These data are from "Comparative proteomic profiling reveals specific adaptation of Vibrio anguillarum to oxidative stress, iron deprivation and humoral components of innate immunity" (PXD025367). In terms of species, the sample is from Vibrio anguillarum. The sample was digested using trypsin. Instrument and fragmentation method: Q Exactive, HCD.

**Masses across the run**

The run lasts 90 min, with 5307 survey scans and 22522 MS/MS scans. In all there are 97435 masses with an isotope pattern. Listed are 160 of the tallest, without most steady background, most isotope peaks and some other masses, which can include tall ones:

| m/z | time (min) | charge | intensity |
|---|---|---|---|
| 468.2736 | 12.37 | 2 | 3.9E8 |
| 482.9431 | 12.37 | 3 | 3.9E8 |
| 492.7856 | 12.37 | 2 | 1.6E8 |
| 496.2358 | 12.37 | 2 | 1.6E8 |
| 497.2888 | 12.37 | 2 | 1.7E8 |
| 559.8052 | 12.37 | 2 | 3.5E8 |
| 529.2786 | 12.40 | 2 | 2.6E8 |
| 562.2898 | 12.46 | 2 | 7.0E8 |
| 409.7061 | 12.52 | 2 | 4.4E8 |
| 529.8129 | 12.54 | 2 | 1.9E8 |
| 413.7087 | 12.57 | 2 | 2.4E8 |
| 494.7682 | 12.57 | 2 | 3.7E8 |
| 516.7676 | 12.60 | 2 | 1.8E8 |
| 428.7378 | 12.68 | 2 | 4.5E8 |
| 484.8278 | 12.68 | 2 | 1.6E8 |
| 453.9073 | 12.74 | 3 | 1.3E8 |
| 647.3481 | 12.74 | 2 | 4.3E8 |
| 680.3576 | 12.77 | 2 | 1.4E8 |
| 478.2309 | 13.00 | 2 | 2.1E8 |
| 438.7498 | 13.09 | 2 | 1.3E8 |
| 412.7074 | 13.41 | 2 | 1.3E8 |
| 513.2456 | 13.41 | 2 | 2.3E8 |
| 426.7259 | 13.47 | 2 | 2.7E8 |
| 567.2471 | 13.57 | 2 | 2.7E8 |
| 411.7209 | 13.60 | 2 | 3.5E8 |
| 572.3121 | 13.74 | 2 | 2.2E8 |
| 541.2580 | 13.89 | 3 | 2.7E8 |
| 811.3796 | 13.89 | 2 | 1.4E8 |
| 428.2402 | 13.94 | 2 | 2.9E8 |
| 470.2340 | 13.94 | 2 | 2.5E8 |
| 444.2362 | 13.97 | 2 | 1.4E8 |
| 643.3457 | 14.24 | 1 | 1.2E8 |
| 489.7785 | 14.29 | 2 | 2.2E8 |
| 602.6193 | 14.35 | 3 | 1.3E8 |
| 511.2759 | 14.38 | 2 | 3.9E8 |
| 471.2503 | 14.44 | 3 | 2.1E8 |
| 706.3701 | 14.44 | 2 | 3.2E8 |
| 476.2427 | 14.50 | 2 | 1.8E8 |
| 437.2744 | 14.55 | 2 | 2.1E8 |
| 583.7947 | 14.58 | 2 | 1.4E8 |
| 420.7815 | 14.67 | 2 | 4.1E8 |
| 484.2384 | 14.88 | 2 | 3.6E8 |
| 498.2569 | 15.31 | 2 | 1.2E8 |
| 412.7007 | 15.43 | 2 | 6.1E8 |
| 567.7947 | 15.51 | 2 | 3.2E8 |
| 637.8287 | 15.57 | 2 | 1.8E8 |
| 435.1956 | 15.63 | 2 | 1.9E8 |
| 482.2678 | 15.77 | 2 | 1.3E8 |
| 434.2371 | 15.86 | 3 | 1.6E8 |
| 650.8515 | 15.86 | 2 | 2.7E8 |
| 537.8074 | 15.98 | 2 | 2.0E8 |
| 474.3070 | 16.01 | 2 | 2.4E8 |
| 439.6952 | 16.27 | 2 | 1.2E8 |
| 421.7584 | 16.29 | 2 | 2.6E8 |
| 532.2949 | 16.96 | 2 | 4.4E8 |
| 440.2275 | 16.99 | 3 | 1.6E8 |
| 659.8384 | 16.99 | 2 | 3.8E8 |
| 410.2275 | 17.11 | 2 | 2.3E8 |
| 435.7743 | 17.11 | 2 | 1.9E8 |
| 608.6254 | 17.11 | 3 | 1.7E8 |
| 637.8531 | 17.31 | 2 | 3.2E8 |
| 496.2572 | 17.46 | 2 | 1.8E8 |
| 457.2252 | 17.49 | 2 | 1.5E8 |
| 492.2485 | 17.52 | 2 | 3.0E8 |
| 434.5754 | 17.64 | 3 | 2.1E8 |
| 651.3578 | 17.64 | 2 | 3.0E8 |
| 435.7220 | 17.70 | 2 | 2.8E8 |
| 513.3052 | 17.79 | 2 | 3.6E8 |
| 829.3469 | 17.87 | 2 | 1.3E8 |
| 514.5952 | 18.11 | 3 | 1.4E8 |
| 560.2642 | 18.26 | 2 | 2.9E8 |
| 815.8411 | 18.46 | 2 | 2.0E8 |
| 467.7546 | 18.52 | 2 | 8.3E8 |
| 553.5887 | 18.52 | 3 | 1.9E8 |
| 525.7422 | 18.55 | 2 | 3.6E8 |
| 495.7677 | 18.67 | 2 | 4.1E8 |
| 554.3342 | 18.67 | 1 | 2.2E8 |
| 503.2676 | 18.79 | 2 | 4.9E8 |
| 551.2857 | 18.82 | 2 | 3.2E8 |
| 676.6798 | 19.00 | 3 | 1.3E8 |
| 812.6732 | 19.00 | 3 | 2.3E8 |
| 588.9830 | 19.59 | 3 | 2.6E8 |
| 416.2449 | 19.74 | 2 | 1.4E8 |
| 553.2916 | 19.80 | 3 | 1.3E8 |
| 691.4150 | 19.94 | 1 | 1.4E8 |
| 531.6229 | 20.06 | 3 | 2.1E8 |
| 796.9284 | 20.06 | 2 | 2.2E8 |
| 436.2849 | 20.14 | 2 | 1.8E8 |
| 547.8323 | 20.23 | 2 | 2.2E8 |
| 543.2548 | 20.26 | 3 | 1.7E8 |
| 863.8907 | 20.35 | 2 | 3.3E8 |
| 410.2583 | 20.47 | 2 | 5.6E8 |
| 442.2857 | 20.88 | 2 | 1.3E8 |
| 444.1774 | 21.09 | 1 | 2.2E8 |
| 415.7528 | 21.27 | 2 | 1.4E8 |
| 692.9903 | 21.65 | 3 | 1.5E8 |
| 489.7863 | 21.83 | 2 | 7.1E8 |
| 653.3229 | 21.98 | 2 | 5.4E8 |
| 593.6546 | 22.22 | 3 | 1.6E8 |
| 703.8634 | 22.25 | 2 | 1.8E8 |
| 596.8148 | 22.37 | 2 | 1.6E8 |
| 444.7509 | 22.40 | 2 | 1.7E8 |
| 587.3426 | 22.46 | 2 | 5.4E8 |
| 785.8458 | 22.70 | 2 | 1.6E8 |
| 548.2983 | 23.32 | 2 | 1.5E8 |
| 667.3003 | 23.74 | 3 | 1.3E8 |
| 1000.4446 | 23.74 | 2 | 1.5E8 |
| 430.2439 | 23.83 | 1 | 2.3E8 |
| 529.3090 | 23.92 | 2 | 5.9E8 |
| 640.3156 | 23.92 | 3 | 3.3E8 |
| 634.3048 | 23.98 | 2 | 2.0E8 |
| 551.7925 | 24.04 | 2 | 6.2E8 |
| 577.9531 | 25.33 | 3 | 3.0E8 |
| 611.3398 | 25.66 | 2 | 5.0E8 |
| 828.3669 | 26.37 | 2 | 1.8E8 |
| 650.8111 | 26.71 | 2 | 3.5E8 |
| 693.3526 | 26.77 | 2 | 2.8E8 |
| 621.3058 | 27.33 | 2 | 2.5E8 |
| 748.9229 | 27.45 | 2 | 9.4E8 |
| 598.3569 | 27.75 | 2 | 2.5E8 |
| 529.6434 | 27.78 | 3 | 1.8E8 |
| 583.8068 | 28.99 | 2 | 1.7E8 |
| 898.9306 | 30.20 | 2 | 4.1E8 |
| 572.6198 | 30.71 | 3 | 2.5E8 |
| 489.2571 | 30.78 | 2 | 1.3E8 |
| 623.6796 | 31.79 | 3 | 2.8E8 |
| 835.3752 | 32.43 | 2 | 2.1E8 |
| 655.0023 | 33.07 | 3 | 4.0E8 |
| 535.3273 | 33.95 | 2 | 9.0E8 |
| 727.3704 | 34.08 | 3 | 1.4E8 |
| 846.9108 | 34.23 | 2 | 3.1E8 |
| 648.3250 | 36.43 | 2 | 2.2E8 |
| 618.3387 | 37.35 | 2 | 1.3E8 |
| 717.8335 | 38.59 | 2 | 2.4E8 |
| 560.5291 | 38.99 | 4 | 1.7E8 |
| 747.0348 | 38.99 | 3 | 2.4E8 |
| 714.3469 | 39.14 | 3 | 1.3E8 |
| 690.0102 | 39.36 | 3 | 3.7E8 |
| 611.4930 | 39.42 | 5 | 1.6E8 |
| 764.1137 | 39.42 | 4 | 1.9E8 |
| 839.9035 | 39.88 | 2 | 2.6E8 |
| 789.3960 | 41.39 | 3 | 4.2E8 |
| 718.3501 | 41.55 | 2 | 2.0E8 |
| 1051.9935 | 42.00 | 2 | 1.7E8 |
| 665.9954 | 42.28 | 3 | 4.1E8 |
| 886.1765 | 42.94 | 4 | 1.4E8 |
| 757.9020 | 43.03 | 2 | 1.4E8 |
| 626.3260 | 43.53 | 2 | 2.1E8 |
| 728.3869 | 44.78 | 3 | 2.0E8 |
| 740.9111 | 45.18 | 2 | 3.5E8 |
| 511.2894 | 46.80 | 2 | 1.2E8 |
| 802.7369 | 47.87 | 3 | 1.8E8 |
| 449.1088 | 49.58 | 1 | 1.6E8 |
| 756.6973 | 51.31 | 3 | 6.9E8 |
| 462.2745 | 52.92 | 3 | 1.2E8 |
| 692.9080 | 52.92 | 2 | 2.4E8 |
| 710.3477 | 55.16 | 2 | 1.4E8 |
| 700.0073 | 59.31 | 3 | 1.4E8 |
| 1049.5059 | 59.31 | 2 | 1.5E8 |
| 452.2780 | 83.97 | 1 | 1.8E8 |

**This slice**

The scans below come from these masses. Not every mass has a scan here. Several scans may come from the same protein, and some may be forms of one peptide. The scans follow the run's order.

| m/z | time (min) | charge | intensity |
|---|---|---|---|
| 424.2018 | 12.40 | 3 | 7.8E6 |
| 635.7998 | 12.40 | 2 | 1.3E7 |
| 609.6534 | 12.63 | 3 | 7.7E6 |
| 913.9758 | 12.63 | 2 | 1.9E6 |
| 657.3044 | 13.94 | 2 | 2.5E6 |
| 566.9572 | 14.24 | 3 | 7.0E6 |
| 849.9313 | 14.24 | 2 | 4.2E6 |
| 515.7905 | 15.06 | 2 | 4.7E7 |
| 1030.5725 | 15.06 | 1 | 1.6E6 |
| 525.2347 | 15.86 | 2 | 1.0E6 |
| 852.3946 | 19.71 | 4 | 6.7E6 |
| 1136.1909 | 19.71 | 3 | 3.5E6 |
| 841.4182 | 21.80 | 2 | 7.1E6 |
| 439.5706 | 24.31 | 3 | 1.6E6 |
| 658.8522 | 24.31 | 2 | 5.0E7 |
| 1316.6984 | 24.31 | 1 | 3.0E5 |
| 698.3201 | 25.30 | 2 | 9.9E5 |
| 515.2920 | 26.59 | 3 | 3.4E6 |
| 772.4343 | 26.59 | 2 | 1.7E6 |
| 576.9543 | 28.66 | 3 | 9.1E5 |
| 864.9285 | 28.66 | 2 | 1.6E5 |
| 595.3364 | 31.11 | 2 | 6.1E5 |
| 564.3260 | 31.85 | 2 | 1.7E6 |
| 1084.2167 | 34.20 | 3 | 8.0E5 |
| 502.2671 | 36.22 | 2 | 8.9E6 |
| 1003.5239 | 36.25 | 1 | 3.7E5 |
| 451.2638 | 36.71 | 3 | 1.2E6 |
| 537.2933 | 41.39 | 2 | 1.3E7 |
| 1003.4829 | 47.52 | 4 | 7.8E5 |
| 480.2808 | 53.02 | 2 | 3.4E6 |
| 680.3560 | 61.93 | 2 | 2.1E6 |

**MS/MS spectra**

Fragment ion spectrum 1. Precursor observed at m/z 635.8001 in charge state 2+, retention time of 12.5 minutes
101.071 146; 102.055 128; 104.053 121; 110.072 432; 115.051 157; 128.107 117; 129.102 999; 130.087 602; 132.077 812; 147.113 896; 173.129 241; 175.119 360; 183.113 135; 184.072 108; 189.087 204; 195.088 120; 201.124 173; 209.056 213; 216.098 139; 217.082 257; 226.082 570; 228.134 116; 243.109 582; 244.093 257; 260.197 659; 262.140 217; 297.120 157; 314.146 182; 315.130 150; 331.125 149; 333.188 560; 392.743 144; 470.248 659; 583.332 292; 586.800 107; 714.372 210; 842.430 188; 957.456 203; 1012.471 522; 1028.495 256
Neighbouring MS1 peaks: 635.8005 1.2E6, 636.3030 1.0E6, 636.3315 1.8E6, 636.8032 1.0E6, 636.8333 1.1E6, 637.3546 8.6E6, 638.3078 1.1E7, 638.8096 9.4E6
Peak identities: {"101.07": "Imm-Q", "104.05": "Imm-M", "110.07": "Imm-H", "175.12": "y1", "226.08": "b2-NH3", "243.11": "b2", "297.12": "b3-NH3", "314.15": "b3", "315.13": "internal QAD", "333.19": "y3", "470.25": "y4", "583.33": "y5", "714.37": "y6", "842.43": "y7", "957.46": "y8", "1028.50": "y9"}
Candidates:
1) NQADQMIHGTR, 0.90
Protein: Chaperone protein DnaK (dnaK, A0A191W292)

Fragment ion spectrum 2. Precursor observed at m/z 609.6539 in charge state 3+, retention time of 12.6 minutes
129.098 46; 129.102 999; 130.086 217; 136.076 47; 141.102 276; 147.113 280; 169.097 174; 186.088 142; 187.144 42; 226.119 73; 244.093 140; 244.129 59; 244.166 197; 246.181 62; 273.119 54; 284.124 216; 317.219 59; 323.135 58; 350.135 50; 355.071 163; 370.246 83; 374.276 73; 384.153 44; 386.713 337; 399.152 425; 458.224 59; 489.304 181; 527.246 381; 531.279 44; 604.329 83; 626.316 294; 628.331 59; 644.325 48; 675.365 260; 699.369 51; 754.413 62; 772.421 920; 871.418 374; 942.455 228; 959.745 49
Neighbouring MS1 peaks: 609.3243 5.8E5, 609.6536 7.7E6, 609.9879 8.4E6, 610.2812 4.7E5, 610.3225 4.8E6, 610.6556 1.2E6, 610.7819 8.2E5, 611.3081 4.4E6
Peak identities: {"129.10": "y1-H2O", "130.09": "y1-NH3", "141.10": "internal PA-CO", "147.11": "y1", "169.10": "internal PA", "244.09": "internal AGD", "244.13": "internal DK", "246.18": "y2", "284.12": "internal PAD", "370.25": "b3", "374.28": "y3", "386.71": "y7^2", "399.15": "internal PADD", "458.22": "internal DDKV", "489.30": "y4", "527.25": "internal PADDK", "604.33": "y5", "626.32": "internal PADDKV", "628.33": "b5", "675.37": "y6", "699.37": "b6", "754.41": "y7-H2O", "772.42": "y7", "871.42": "b8", "942.46": "b9"}
Candidates:
1) KQIEEAGDALPADDKVK, 0.99
Protein: Chaperone protein DnaK (dnaK, A0A191W292)

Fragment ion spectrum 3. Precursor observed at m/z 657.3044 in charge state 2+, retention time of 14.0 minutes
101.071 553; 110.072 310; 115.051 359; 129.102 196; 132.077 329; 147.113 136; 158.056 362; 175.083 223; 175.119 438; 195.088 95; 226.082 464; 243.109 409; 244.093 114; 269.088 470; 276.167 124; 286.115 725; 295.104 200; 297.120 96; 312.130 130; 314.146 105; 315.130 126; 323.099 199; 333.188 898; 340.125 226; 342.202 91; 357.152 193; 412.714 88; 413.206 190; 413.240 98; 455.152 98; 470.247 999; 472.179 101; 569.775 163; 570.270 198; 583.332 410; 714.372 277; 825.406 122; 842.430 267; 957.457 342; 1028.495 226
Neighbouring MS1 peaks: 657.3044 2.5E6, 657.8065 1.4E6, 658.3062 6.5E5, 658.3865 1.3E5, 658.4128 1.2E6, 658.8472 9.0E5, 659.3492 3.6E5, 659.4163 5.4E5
Relative to scan 1, the neutral mass is about 43.01 Da heavier. The peaks in common include that scan's y1, y3, y4, y5, y6, y7, y8 and y9. Moved by the same mass: scan 1's b2 to 286.12, b3 to 357.15.
Peak identities: {"101.07": "Imm-Q", "110.07": "Imm-H", "158.06": "b1", "175.12": "y1", "195.09": "internal HG", "244.09": "internal DQ", "269.09": "b2-NH3", "276.17": "y2", "286.12": "b2", "315.13": "internal QAD", "333.19": "y3", "340.13": "b3-NH3", "357.15": "b3", "412.71": "y7-H2O^2", "413.21": "y7-NH3^2", "455.15": "b4-NH3", "470.25": "y4", "472.18": "b4", "569.78": "y10-H2O^2", "570.27": "y10-NH3^2", "583.33": "y5", "714.37": "y6", "825.41": "y7-NH3", "842.43": "y7", "957.46": "y8", "1028.50": "y9"}
Candidates:
1) [Carbamyl]-NQADQMIHGTR, 0.85
2) something else, 0.15
Protein: Chaperone protein DnaK (dnaK, A0A191W292)

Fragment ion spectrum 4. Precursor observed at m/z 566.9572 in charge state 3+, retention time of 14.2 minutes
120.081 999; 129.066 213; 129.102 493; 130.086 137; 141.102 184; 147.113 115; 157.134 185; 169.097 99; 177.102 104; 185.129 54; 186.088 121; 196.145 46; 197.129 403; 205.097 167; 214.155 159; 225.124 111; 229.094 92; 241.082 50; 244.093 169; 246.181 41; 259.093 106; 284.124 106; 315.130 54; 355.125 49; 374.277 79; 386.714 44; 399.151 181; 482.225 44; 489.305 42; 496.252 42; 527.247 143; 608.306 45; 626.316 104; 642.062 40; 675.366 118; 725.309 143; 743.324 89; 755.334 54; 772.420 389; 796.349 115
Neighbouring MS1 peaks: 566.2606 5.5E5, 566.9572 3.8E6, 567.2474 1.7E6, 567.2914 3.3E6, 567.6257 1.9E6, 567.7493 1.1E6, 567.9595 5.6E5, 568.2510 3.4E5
Relative to scan 2, this peptide measures about 128.09 Da lighter. Recurring here: scan 2's y1, y2, y3, y4, y6, y7 and y7^2. Shifted by that mass: scan 2's b8 to 743.32 (b7 here).
Peak identities: {"129.10": "y1-H2O", "130.09": "y1-NH3", "147.11": "y1", "214.16": "a2", "225.12": "b2-NH3", "244.09": "internal AGD", "246.18": "y2", "284.12": "internal PAD", "315.13": "internal AGDA", "374.28": "y3", "386.71": "y7^2", "399.15": "internal PADD", "482.23": "b4-H2O", "489.31": "y4", "527.25": "internal PADDK", "626.32": "internal PADDKV", "675.37": "y6", "725.31": "b7-H2O", "743.32": "b7", "772.42": "y7", "796.35": "b8-H2O"}
Candidates:
1) QIEEAGDALPADDKVK, 0.90
Protein: Chaperone protein DnaK (dnaK, A0A191W292)

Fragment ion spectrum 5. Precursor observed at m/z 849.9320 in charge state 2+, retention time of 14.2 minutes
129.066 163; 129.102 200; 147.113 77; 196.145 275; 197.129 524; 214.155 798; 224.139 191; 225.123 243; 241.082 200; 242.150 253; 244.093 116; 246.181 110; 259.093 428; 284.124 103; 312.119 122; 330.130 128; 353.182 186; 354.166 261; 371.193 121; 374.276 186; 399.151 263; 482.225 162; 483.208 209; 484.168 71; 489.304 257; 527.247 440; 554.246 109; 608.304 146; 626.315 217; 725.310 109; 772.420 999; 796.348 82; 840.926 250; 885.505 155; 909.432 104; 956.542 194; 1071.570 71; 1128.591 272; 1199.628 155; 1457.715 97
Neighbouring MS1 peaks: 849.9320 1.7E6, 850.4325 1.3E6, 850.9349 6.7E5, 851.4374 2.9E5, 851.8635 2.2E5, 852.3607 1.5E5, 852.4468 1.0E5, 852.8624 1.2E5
The same neutral mass as scan 4, at another charge and at about the same time. Recurring here: that scan's y1, y2, y3, y4 and y7.
Peak identities: {"129.07": "internal AG", "129.10": "y1-H2O", "147.11": "y1", "214.16": "a2", "224.14": "b2-H2O", "225.12": "b2-NH3", "241.08": "internal EE-H2O", "242.15": "b2", "244.09": "internal AGD", "246.18": "y2", "259.09": "internal EE", "284.12": "internal PAD", "312.12": "internal EEA-H2O", "330.13": "internal EEA", "353.18": "b3-H2O", "354.17": "b3-NH3", "371.19": "b3", "374.28": "y3", "399.15": "internal PADD", "482.23": "b4-H2O", "483.21": "b4-NH3", "489.30": "y4", "527.25": "internal PADDK", "554.25": "b5-NH3", "626.32": "internal PADDKV", "725.31": "b7-H2O", "772.42": "y7", "796.35": "b8-H2O", "840.93": "parent-H2O^2", "885.51": "y8", "909.43": "b9-H2O", "956.54": "y9", "1071.57": "y10", "1128.59": "y11", "1199.63": "y12", "1457.72": "y14"}
Candidates:
1) QIEEAGDALPADDKVK, 0.99
Protein: Chaperone protein DnaK (dnaK, A0A191W292)

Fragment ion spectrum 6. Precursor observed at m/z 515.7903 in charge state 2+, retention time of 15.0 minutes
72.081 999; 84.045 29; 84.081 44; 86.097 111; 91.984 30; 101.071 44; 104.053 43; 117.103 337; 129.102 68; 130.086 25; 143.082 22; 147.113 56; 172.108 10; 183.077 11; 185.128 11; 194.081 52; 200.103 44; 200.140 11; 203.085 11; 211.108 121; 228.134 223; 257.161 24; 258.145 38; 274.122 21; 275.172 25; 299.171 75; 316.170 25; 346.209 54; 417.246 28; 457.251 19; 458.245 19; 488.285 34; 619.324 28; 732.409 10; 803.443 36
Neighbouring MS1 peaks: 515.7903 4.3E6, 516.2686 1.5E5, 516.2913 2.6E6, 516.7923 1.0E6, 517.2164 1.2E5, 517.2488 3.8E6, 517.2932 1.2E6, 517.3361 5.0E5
Peak identities: {"72.08": "Imm-V", "84.05": "Imm-Q-NH3", "84.08": "Imm-K-NH3", "86.10": "Imm-L/I", "101.07": "Imm-Q", "104.05": "Imm-M", "129.10": "y1-H2O", "130.09": "y1-NH3", "143.08": "internal AA", "147.11": "y1", "172.11": "internal QA-CO", "185.13": "internal AL", "200.10": "internal QA", "200.14": "a2", "203.09": "internal MA", "211.11": "b2-NH3", "228.13": "b2", "257.16": "y2-H2O", "258.15": "y2-NH3", "274.12": "internal MAA", "275.17": "y2", "299.17": "b3", "316.17": "internal ALM", "346.21": "y3", "417.25": "y4", "488.29": "y5", "619.32": "y6", "732.41": "y7", "803.44": "y8"}
Candidates:
1) VQALMAAAQK, 0.99
Protein: Chaperone protein DnaK (dnaK, A0A191W292)

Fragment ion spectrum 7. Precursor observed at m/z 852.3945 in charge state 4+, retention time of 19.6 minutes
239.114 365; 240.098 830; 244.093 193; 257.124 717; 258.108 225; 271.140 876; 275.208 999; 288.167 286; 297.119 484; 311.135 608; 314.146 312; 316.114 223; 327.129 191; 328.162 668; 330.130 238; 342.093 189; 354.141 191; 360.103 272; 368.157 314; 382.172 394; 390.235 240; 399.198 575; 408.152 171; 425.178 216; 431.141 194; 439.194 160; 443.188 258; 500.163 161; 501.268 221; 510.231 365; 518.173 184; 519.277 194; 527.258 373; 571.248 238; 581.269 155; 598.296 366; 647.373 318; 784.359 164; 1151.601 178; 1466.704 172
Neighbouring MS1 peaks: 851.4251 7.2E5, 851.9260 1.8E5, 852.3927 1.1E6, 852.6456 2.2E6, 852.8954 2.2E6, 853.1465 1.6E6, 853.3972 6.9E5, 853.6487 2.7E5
Peak identities: {"240.10": "internal AGE-H2O", "244.09": "internal GEG", "257.12": "internal QQ", "258.11": "internal AGE", "271.14": "b3", "275.21": "y2", "314.15": "internal GQQ", "316.11": "internal AED", "328.16": "internal QAQ", "330.13": "internal DDV", "342.09": "internal EDD-H2O", "360.10": "internal EDD", "382.17": "b4-NH3", "390.24": "y3", "399.20": "b4", "431.14": "internal AEDD", "443.19": "internal EGQQ", "501.27": "y4-H2O", "510.23": "b5-NH3", "519.28": "y4", "527.26": "b5", "581.27": "b6-NH3", "598.30": "b6", "647.37": "y5", "784.36": "b8", "1151.60": "y9", "1466.70": "y12"}
Candidates:
1) AQAQQAGEGQQQSAEDDVVDAEFEEVKEDKK, 0.90
Protein: Chaperone protein DnaK (dnaK, A0A191W292)

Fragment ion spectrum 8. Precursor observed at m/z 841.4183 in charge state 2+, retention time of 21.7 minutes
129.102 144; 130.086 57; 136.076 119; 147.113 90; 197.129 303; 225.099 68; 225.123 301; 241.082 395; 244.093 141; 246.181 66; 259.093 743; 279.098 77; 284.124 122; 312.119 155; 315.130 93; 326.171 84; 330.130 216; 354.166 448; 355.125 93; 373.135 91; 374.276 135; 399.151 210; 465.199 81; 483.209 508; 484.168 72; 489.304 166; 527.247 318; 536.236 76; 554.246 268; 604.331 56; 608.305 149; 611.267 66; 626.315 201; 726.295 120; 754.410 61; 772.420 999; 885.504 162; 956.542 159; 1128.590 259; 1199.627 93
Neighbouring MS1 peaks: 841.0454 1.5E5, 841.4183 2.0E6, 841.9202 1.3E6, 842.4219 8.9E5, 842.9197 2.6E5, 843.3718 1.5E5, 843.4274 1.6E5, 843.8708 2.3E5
Against scan 5, this peptide measures about 17.03 Da lighter. The peaks in common include that scan's y2, y3, y4, y7, y8, y9, y11 and y12. Shifted by that mass: scan 5's b2 to 225.12, b3 to 354.17.
Peak identities: {"129.10": "y1-H2O", "130.09": "y1-NH3", "147.11": "y1", "197.13": "a2", "225.12": "b2", "241.08": "internal EE-H2O", "244.09": "internal AGD", "246.18": "y2", "259.09": "internal EE", "284.12": "internal PAD", "312.12": "internal EEA-H2O", "315.13": "internal AGDA", "326.17": "a3", "330.13": "internal EEA", "354.17": "b3", "373.14": "internal EAGD", "374.28": "y3", "399.15": "internal PADD", "465.20": "b4-H2O", "483.21": "b4", "489.30": "y4", "527.25": "internal PADDK", "536.24": "b5-H2O", "554.25": "b5", "604.33": "y5", "611.27": "b6", "626.32": "internal PADDKV", "726.30": "b7", "754.41": "y7-H2O", "772.42": "y7", "885.50": "y8", "956.54": "y9", "1128.59": "y11", "1199.63": "y12"}
Candidates:
1) [Gln->pyro-Glu]-QIEEAGDALPADDKVK, 0.99
Protein: Chaperone protein DnaK (dnaK, A0A191W292)

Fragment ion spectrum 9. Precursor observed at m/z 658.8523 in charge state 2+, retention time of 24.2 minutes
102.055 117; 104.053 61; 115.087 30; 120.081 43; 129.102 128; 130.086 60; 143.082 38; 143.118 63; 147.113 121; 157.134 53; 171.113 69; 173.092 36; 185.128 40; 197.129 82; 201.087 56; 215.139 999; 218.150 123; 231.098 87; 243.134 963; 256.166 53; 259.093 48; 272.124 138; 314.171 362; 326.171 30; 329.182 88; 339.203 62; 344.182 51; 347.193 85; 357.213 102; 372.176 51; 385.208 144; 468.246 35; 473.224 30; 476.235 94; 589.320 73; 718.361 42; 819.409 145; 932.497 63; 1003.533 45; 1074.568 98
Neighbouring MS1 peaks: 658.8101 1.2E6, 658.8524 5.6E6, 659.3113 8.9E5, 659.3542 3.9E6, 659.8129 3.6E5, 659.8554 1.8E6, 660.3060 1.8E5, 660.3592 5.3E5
Peak identities: {"102.06": "Imm-E", "115.09": "internal AA-CO", "129.10": "y1-H2O", "130.09": "y1-NH3", "143.08": "internal AA", "147.11": "y1", "157.13": "internal AI-CO", "173.09": "internal EA-CO", "185.13": "internal AI", "201.09": "internal EA", "215.14": "a2", "218.15": "y2", "231.10": "internal TE", "243.13": "b2", "256.17": "internal AAI", "259.09": "internal EE", "272.12": "internal EAA", "314.17": "b3", "326.17": "internal ITE-H2O", "329.18": "y3-H2O", "344.18": "internal ITE", "347.19": "y3", "357.21": "a4", "372.18": "internal ELE", "385.21": "b4", "473.22": "internal TELE", "476.24": "y4", "589.32": "y5", "718.36": "y6", "819.41": "y7", "932.50": "y8", "1003.53": "y9", "1074.57": "y10"}
Candidates:
1) IEAAITELEEAK, 0.99
Protein: Chaperone protein DnaK (dnaK, A0A191W292)

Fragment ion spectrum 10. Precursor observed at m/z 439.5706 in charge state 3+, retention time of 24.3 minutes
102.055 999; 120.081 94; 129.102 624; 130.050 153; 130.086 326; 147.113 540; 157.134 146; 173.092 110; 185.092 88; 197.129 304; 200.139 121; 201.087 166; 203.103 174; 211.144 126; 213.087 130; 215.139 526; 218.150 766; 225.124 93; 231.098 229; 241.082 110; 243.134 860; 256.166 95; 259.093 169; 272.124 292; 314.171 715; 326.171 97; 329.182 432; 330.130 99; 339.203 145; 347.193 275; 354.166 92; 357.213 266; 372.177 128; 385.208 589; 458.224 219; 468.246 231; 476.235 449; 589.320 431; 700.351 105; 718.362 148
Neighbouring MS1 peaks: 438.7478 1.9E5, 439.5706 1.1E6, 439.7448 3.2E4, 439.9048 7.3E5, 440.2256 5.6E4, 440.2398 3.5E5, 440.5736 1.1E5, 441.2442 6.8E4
Same neutral mass as scan 9, at another charge and at about the same time. Recurring here: scan 9's b3, b4, y1, y2, y3, y4, y5 and y6.
Peak identities: {"102.06": "Imm-E", "129.10": "y1-H2O", "130.09": "y1-NH3", "147.11": "y1", "173.09": "internal EA-CO", "200.14": "y2-H2O", "201.09": "internal EA", "203.10": "internal TE-CO", "213.09": "internal TE-H2O", "215.14": "a2", "218.15": "y2", "225.12": "b2-H2O", "231.10": "internal TE", "241.08": "internal EE-H2O", "243.13": "b2", "256.17": "internal AAI", "259.09": "internal EE", "272.12": "internal EAA", "314.17": "b3", "329.18": "y3-H2O", "330.13": "internal EEA", "347.19": "y3", "354.17": "internal ELE-H2O", "357.21": "a4", "372.18": "internal ELE", "385.21": "b4", "458.22": "y4-H2O", "476.24": "y4", "589.32": "y5", "700.35": "y6-H2O", "718.36": "y6"}
Candidates:
1) IEAAITELEEAK, 0.99
Protein: Chaperone protein DnaK (dnaK, A0A191W292)

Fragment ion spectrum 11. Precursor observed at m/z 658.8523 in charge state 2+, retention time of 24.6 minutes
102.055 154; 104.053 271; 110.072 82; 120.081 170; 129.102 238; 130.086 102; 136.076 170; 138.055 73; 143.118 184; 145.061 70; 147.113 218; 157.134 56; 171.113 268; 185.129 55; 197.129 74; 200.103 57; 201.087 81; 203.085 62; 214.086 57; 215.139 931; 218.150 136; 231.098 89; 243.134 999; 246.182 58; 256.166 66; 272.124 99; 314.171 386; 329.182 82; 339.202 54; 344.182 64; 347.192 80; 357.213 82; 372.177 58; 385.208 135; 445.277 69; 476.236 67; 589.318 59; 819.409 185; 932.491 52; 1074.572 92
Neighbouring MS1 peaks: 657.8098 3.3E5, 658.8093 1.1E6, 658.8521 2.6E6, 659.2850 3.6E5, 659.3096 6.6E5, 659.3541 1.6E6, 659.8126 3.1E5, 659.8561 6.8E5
Same precursor as scan 9 and at about the same time. Shared peaks include scan 9's y1, y2, y3, y4, y5, y7, y8 and y10.
Peak identities: {"102.06": "Imm-E", "129.10": "y1-H2O", "130.09": "y1-NH3", "147.11": "y1", "157.13": "internal AI-CO", "185.13": "internal AI", "201.09": "internal EA", "215.14": "a2", "218.15": "y2", "231.10": "internal TE", "243.13": "b2", "256.17": "internal AAI", "272.12": "internal EAA", "314.17": "b3", "329.18": "y3-H2O", "344.18": "internal ITE", "347.19": "y3", "357.21": "a4", "372.18": "internal ELE", "385.21": "b4", "476.24": "y4", "589.32": "y5", "819.41": "y7", "932.49": "y8", "1074.57": "y10"}
Candidates:
1) IEAAITELEEAK, 0.99
Protein: Chaperone protein DnaK (dnaK, A0A191W292)

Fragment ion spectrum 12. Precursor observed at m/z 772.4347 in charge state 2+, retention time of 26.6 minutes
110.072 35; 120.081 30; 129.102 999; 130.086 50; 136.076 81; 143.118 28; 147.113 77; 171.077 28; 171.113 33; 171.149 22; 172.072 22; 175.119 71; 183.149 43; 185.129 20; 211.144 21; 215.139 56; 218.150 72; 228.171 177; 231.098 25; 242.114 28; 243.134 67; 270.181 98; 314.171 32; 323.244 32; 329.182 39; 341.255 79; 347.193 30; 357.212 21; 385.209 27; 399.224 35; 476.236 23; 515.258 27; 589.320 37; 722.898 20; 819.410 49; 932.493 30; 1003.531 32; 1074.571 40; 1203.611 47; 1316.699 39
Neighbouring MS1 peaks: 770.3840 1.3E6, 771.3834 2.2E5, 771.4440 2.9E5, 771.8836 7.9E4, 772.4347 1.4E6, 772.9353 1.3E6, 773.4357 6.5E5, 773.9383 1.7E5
Relative to scan 9, the neutral mass is about 227.16 Da heavier. The peaks in common include scan 9's y2, y3, y4, y5, y7, y8, y9 and y10.
Peak identities: {"129.10": "y1-H2O", "130.09": "y1-NH3", "147.11": "y1", "211.14": "b2-NH3", "218.15": "y2", "228.17": "b2", "314.17": "internal IEA", "323.24": "b3-H2O", "329.18": "y3-H2O", "341.26": "b3", "347.19": "y3", "357.21": "internal AAIT", "385.21": "internal IEAA", "476.24": "y4", "589.32": "y5", "722.90": "y13^2", "819.41": "y7", "932.49": "y8", "1003.53": "y9", "1074.57": "y10", "1203.61": "y11", "1316.70": "y12"}
Candidates:
1) VKIEAAITELEEAK, 0.99
Protein: Chaperone protein DnaK (dnaK, A0A191W292)

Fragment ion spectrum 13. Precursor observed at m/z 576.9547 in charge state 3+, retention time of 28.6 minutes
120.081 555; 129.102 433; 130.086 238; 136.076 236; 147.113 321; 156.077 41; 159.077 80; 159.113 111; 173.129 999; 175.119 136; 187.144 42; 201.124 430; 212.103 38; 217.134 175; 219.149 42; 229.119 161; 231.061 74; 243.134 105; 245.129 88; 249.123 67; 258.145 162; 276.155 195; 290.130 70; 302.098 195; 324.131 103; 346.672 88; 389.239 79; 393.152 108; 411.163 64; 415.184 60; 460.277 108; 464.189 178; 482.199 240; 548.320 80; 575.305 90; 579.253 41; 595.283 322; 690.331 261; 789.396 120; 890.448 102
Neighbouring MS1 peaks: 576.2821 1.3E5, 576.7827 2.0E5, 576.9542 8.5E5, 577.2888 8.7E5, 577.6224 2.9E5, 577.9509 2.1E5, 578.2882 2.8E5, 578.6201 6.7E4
Peak identities: {"120.08": "Imm-F", "129.10": "y1-H2O", "130.09": "y1-NH3", "147.11": "y1", "159.08": "a2", "173.13": "internal TV-CO", "201.12": "internal TV", "217.13": "internal PF-CO", "231.06": "internal DD", "243.13": "internal LE", "245.13": "internal PF", "249.12": "internal FT", "258.15": "y2-H2O", "276.16": "y2", "302.10": "internal DDA", "324.13": "b3", "346.67": "b7^2", "389.24": "y3", "393.15": "b4-H2O", "411.16": "b4", "415.18": "internal DDAL", "460.28": "y4", "464.19": "b5-H2O", "482.20": "b5", "575.31": "y5", "595.28": "b6", "690.33": "y6", "789.40": "y7", "890.45": "y8"}
Candidates:
1) ADHSALPFTVDDALEK, 0.99
Protein: Agglutination protein (DYL72_14655, A0A191W3K1)

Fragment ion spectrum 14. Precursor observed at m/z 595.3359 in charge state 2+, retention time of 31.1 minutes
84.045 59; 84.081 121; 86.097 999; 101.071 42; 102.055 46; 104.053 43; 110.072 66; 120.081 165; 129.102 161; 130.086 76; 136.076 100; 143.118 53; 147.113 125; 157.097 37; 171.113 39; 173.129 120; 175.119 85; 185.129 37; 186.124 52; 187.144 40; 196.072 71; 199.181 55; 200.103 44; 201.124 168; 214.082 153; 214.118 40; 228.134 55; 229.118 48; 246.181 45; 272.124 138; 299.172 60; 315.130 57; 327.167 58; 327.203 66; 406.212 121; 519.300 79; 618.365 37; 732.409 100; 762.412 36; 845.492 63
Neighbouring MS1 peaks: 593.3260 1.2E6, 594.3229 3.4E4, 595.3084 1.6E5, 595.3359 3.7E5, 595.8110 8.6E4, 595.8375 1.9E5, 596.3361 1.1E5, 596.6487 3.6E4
Peak identities: {"84.08": "Imm-K-NH3", "86.10": "Imm-L/I", "129.10": "y1-H2O", "130.09": "y1-NH3", "147.11": "y1", "173.13": "internal SL-CO", "186.12": "internal NV-CO", "201.12": "internal SL", "214.08": "b3-H2O", "214.12": "internal NV", "228.13": "internal LN", "246.18": "y2", "327.17": "b4-H2O", "327.20": "internal LNV", "406.21": "y3", "519.30": "y4", "618.37": "y5", "732.41": "y6", "845.49": "y7"}
Candidates:
1) GSSLLNVIC[Carbamidomethyl]VK, 0.99
Protein: SPOR domain-containing protein (EAY46_08575, A0ABR9Z4U8)

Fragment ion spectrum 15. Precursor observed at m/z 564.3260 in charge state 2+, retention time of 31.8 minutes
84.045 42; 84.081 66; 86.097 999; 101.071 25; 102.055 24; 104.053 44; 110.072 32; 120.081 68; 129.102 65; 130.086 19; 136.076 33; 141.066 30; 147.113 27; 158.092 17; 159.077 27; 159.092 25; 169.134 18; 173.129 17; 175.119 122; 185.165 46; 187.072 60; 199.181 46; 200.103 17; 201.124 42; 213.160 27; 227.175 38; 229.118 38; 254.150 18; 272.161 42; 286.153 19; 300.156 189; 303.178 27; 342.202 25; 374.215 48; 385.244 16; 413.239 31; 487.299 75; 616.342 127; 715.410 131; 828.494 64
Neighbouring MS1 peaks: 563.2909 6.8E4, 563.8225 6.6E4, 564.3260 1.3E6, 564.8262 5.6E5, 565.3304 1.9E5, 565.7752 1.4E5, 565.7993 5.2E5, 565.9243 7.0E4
Peak identities: {"84.05": "Imm-E-H2O", "86.10": "Imm-L/I", "101.07": "Imm-Q", "102.06": "Imm-E", "158.09": "y1-NH3", "159.08": "a2", "175.12": "y1", "185.17": "internal LV-CO", "187.07": "b2", "199.18": "internal IL-CO", "200.10": "internal AQ", "201.12": "internal DI-CO", "213.16": "internal LV", "227.18": "internal IL", "229.12": "internal DI", "272.16": "a3", "286.15": "y2-NH3", "300.16": "b3", "303.18": "y2", "342.20": "internal DIL", "374.22": "y3", "385.24": "a4", "413.24": "b4", "487.30": "y4", "616.34": "y5", "715.41": "y6", "828.49": "y7"}
Candidates:
1) ADILVELAQR, 0.99
Protein: Phosphoserine phosphatase (EAY07_05510, A0AAW4AWA2)

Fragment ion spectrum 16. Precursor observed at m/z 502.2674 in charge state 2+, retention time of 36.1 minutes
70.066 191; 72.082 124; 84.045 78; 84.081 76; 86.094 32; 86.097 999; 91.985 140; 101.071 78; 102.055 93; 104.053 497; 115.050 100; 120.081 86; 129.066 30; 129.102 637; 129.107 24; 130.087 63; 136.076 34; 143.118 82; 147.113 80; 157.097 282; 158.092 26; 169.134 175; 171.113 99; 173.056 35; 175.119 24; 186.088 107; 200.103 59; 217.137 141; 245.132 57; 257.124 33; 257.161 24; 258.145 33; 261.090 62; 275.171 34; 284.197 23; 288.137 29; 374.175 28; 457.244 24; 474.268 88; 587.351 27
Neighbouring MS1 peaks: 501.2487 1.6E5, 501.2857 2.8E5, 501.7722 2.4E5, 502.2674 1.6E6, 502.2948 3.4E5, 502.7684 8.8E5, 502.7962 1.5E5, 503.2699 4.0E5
Peak identities: {"84.05": "Imm-E-H2O", "84.08": "Imm-K-NH3", "86.10": "Imm-L/I", "101.07": "Imm-Q", "102.06": "Imm-E", "104.05": "Imm-M", "129.10": "a1", "130.09": "y1-NH3", "147.11": "y1", "157.10": "b1", "200.10": "internal AQ", "257.12": "internal QQ", "257.16": "y2-H2O", "258.15": "y2-NH3", "261.09": "internal ME", "275.17": "y2", "288.14": "b2", "374.18": "internal MEI", "457.24": "y4-NH3", "474.27": "y4", "587.35": "y5"}
Candidates:
1) [Carbamyl]-LMEIAQQK, 0.90
Protein: Chaperone protein DnaK (dnaK, A0A191W292)

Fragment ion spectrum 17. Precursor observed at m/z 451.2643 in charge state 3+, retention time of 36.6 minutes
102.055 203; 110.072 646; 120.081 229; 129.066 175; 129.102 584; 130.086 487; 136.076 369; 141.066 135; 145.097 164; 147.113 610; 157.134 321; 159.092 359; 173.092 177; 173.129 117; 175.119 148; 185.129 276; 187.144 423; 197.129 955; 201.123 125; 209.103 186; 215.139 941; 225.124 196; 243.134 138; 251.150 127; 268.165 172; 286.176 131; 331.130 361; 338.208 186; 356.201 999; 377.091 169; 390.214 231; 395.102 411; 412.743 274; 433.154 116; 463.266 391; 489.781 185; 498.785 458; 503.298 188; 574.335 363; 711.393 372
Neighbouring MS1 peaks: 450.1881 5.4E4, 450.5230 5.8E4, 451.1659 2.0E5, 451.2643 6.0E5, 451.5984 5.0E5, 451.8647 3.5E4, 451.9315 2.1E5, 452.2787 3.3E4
Peak identities: {"102.06": "a1", "110.07": "Imm-H", "129.10": "y1-H2O", "130.09": "y1-NH3", "145.10": "internal AT-CO", "147.11": "y1", "157.13": "internal LA-CO", "159.09": "Imm-W", "173.09": "internal AT", "185.13": "internal LA", "209.10": "internal HA", "215.14": "a2", "225.12": "b2-H2O", "243.13": "b2", "251.15": "internal LH", "268.17": "internal LAT-H2O", "286.18": "internal LAT", "338.21": "b3-H2O", "356.20": "y6^2", "390.21": "y3", "412.74": "y7^2", "463.27": "y8^2", "489.78": "y9-H2O^2", "498.79": "y9^2", "503.30": "y4", "574.34": "y5", "711.39": "y6"}
Candidates:
1) ELLATLHALGWK, 0.99
Protein: Phosphoserine phosphatase (EAY07_05510, A0AAW4AWA2)

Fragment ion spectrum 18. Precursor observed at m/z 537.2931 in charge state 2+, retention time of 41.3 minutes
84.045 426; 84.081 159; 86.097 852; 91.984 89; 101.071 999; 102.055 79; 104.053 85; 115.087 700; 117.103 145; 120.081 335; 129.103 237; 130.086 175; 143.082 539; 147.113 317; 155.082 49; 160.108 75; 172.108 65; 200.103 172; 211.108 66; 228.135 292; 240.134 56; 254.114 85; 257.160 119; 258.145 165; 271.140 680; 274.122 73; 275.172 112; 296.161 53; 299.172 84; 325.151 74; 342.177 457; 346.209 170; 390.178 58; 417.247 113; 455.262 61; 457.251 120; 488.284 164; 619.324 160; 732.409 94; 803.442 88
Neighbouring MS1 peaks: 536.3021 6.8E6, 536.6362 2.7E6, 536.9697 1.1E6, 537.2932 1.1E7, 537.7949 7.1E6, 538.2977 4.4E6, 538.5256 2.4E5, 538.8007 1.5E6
Relative to scan 6, this peptide measures about 43.01 Da heavier. Shared peaks include that scan's y1, y2, y3, y4, y5, y6, y7 and y8. Moved by the same mass: that scan's b2 to 271.14, b3 to 342.18.
Peak identities: {"84.05": "Imm-Q-NH3", "84.08": "Imm-K-NH3", "86.10": "Imm-L/I", "101.07": "Imm-Q", "104.05": "Imm-M", "115.09": "a1", "129.10": "y1-H2O", "130.09": "y1-NH3", "143.08": "b1", "147.11": "y1", "172.11": "internal QA-CO", "200.10": "internal QA", "254.11": "b2-NH3", "257.16": "y2-H2O", "258.15": "y2-NH3", "271.14": "b2", "274.12": "internal MAA", "275.17": "y2", "325.15": "b3-NH3", "342.18": "b3", "346.21": "y3", "417.25": "y4", "455.26": "b4", "488.28": "y5", "619.32": "y6", "732.41": "y7", "803.44": "y8"}
Candidates:
1) [Carbamyl]-VQALMAAAQK, 0.90
Protein: Chaperone protein DnaK (dnaK, A0A191W292)

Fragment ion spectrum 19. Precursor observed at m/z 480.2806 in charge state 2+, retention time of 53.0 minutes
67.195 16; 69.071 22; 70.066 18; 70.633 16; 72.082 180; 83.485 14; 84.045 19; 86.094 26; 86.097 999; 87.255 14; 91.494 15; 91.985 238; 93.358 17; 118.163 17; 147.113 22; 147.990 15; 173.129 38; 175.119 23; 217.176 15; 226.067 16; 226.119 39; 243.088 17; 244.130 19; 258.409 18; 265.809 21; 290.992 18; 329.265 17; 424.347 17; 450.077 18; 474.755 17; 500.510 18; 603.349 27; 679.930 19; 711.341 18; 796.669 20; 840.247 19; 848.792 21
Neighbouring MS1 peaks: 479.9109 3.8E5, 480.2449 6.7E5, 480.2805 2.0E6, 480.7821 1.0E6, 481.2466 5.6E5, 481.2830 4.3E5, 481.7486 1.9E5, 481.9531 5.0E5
Peak identities: none made
Candidates: no peptide assigned

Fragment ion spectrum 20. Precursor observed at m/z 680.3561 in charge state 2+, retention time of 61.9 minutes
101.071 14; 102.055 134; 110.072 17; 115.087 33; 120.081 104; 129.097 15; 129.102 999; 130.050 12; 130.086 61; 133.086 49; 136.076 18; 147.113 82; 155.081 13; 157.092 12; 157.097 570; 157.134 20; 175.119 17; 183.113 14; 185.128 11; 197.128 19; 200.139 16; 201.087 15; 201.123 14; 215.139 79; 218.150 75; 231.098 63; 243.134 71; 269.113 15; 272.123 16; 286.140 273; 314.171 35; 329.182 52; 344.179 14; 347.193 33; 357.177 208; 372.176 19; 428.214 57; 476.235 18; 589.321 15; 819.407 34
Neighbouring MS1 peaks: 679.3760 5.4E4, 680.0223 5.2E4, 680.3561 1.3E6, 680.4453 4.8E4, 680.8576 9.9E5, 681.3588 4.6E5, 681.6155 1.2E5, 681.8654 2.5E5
Against scan 9, this peptide measures about 43.01 Da heavier. Recurring here: scan 9's y1, y2, y3, y4, y5 and y7. Shifted by that mass: scan 9's b2 to 286.14, b3 to 357.18, b4 to 428.21.
Peak identities: {"102.06": "Imm-E", "129.10": "a1", "130.09": "y1-NH3", "147.11": "y1", "157.10": "b1", "157.13": "internal AI-CO", "185.13": "internal AI", "197.13": "internal IT-H2O", "200.14": "y2-H2O", "201.09": "internal EA", "201.12": "y2-NH3", "215.14": "internal IT", "218.15": "y2", "231.10": "internal TE", "243.13": "internal EL", "272.12": "internal EAA", "286.14": "b2", "329.18": "a3", "344.18": "internal ITE", "347.19": "y3", "357.18": "b3", "372.18": "internal ELE", "428.21": "b4", "476.24": "y4", "589.32": "y5", "819.41": "y7"}
Candidates:
1) [Carbamyl]-IEAAITELEEAK, 0.90
Protein: Chaperone protein DnaK (dnaK, A0A191W292)

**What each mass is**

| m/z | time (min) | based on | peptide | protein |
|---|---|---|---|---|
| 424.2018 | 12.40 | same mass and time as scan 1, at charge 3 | NQADQMIHGTR | dnaK |
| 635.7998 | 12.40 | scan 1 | NQADQMIHGTR | dnaK |
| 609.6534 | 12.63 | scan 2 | KQIEEAGDALPADDKVK | dnaK |
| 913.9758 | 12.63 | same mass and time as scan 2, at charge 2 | KQIEEAGDALPADDKVK | dnaK |
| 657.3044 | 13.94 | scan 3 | [Carbamyl]-NQADQMIHGTR | dnaK |
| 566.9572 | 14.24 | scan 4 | QIEEAGDALPADDKVK | dnaK |
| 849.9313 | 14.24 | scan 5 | QIEEAGDALPADDKVK | dnaK |
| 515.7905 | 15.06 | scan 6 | VQALMAAAQK | dnaK |
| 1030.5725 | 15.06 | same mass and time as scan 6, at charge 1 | VQALMAAAQK | dnaK |
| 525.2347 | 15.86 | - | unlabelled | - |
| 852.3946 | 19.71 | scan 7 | AQAQQAGEGQQQSAEDDVVDAEFEEVKEDKK | dnaK |
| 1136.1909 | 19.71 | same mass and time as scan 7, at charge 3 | AQAQQAGEGQQQSAEDDVVDAEFEEVKEDKK | dnaK |
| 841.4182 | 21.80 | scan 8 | [Gln->pyro-Glu]-QIEEAGDALPADDKVK | dnaK |
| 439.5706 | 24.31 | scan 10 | IEAAITELEEAK | dnaK |
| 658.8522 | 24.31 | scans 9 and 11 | IEAAITELEEAK | dnaK |
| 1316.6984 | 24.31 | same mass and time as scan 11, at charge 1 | IEAAITELEEAK | dnaK |
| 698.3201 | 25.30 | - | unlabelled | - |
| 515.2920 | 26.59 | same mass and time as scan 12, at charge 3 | VKIEAAITELEEAK | dnaK |
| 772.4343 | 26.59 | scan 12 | VKIEAAITELEEAK | dnaK |
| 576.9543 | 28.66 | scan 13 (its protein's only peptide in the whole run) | ADHSALPFTVDDALEK | Agglutination protein (A0A191W3K1) (rests on one peptide) |
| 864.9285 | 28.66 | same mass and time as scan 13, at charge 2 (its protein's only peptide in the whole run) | ADHSALPFTVDDALEK | Agglutination protein (A0A191W3K1) (rests on one peptide) |
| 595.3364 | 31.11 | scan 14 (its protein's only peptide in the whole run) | GSSLLNVIC[Carbamidomethyl]VK | SPOR domain-containing protein (A0ABR9Z4U8) (rests on one peptide) |
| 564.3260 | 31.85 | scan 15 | ADILVELAQR | Phosphoserine phosphatase (A0AAW4AWA2) |
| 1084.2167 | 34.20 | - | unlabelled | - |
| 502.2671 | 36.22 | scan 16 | [Carbamyl]-LMEIAQQK | dnaK |
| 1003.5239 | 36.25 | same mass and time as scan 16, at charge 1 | [Carbamyl]-LMEIAQQK | dnaK |
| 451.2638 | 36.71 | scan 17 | ELLATLHALGWK | Phosphoserine phosphatase (A0AAW4AWA2) |
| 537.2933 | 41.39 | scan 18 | [Carbamyl]-VQALMAAAQK | dnaK |
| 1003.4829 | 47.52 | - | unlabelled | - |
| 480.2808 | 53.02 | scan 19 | unlabelled | - |
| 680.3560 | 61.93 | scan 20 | [Carbamyl]-IEAAITELEEAK | dnaK |

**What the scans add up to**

- Scans 1, 2, 3, 4, 5, 6, 7, 8, 9, 10, 11, 12, 16, 18 and 20: 8 peptides of Chaperone protein DnaK (dnaK, A0A191W292). These scans cover residues 536-575 and 587-635 of its 635 residues.
- Scans 15 and 17: 2 peptides of Phosphoserine phosphatase (EAY07_05510, A0AAW4AWA2). These scans cover residues 183-194 and 245-254 of its 326 residues.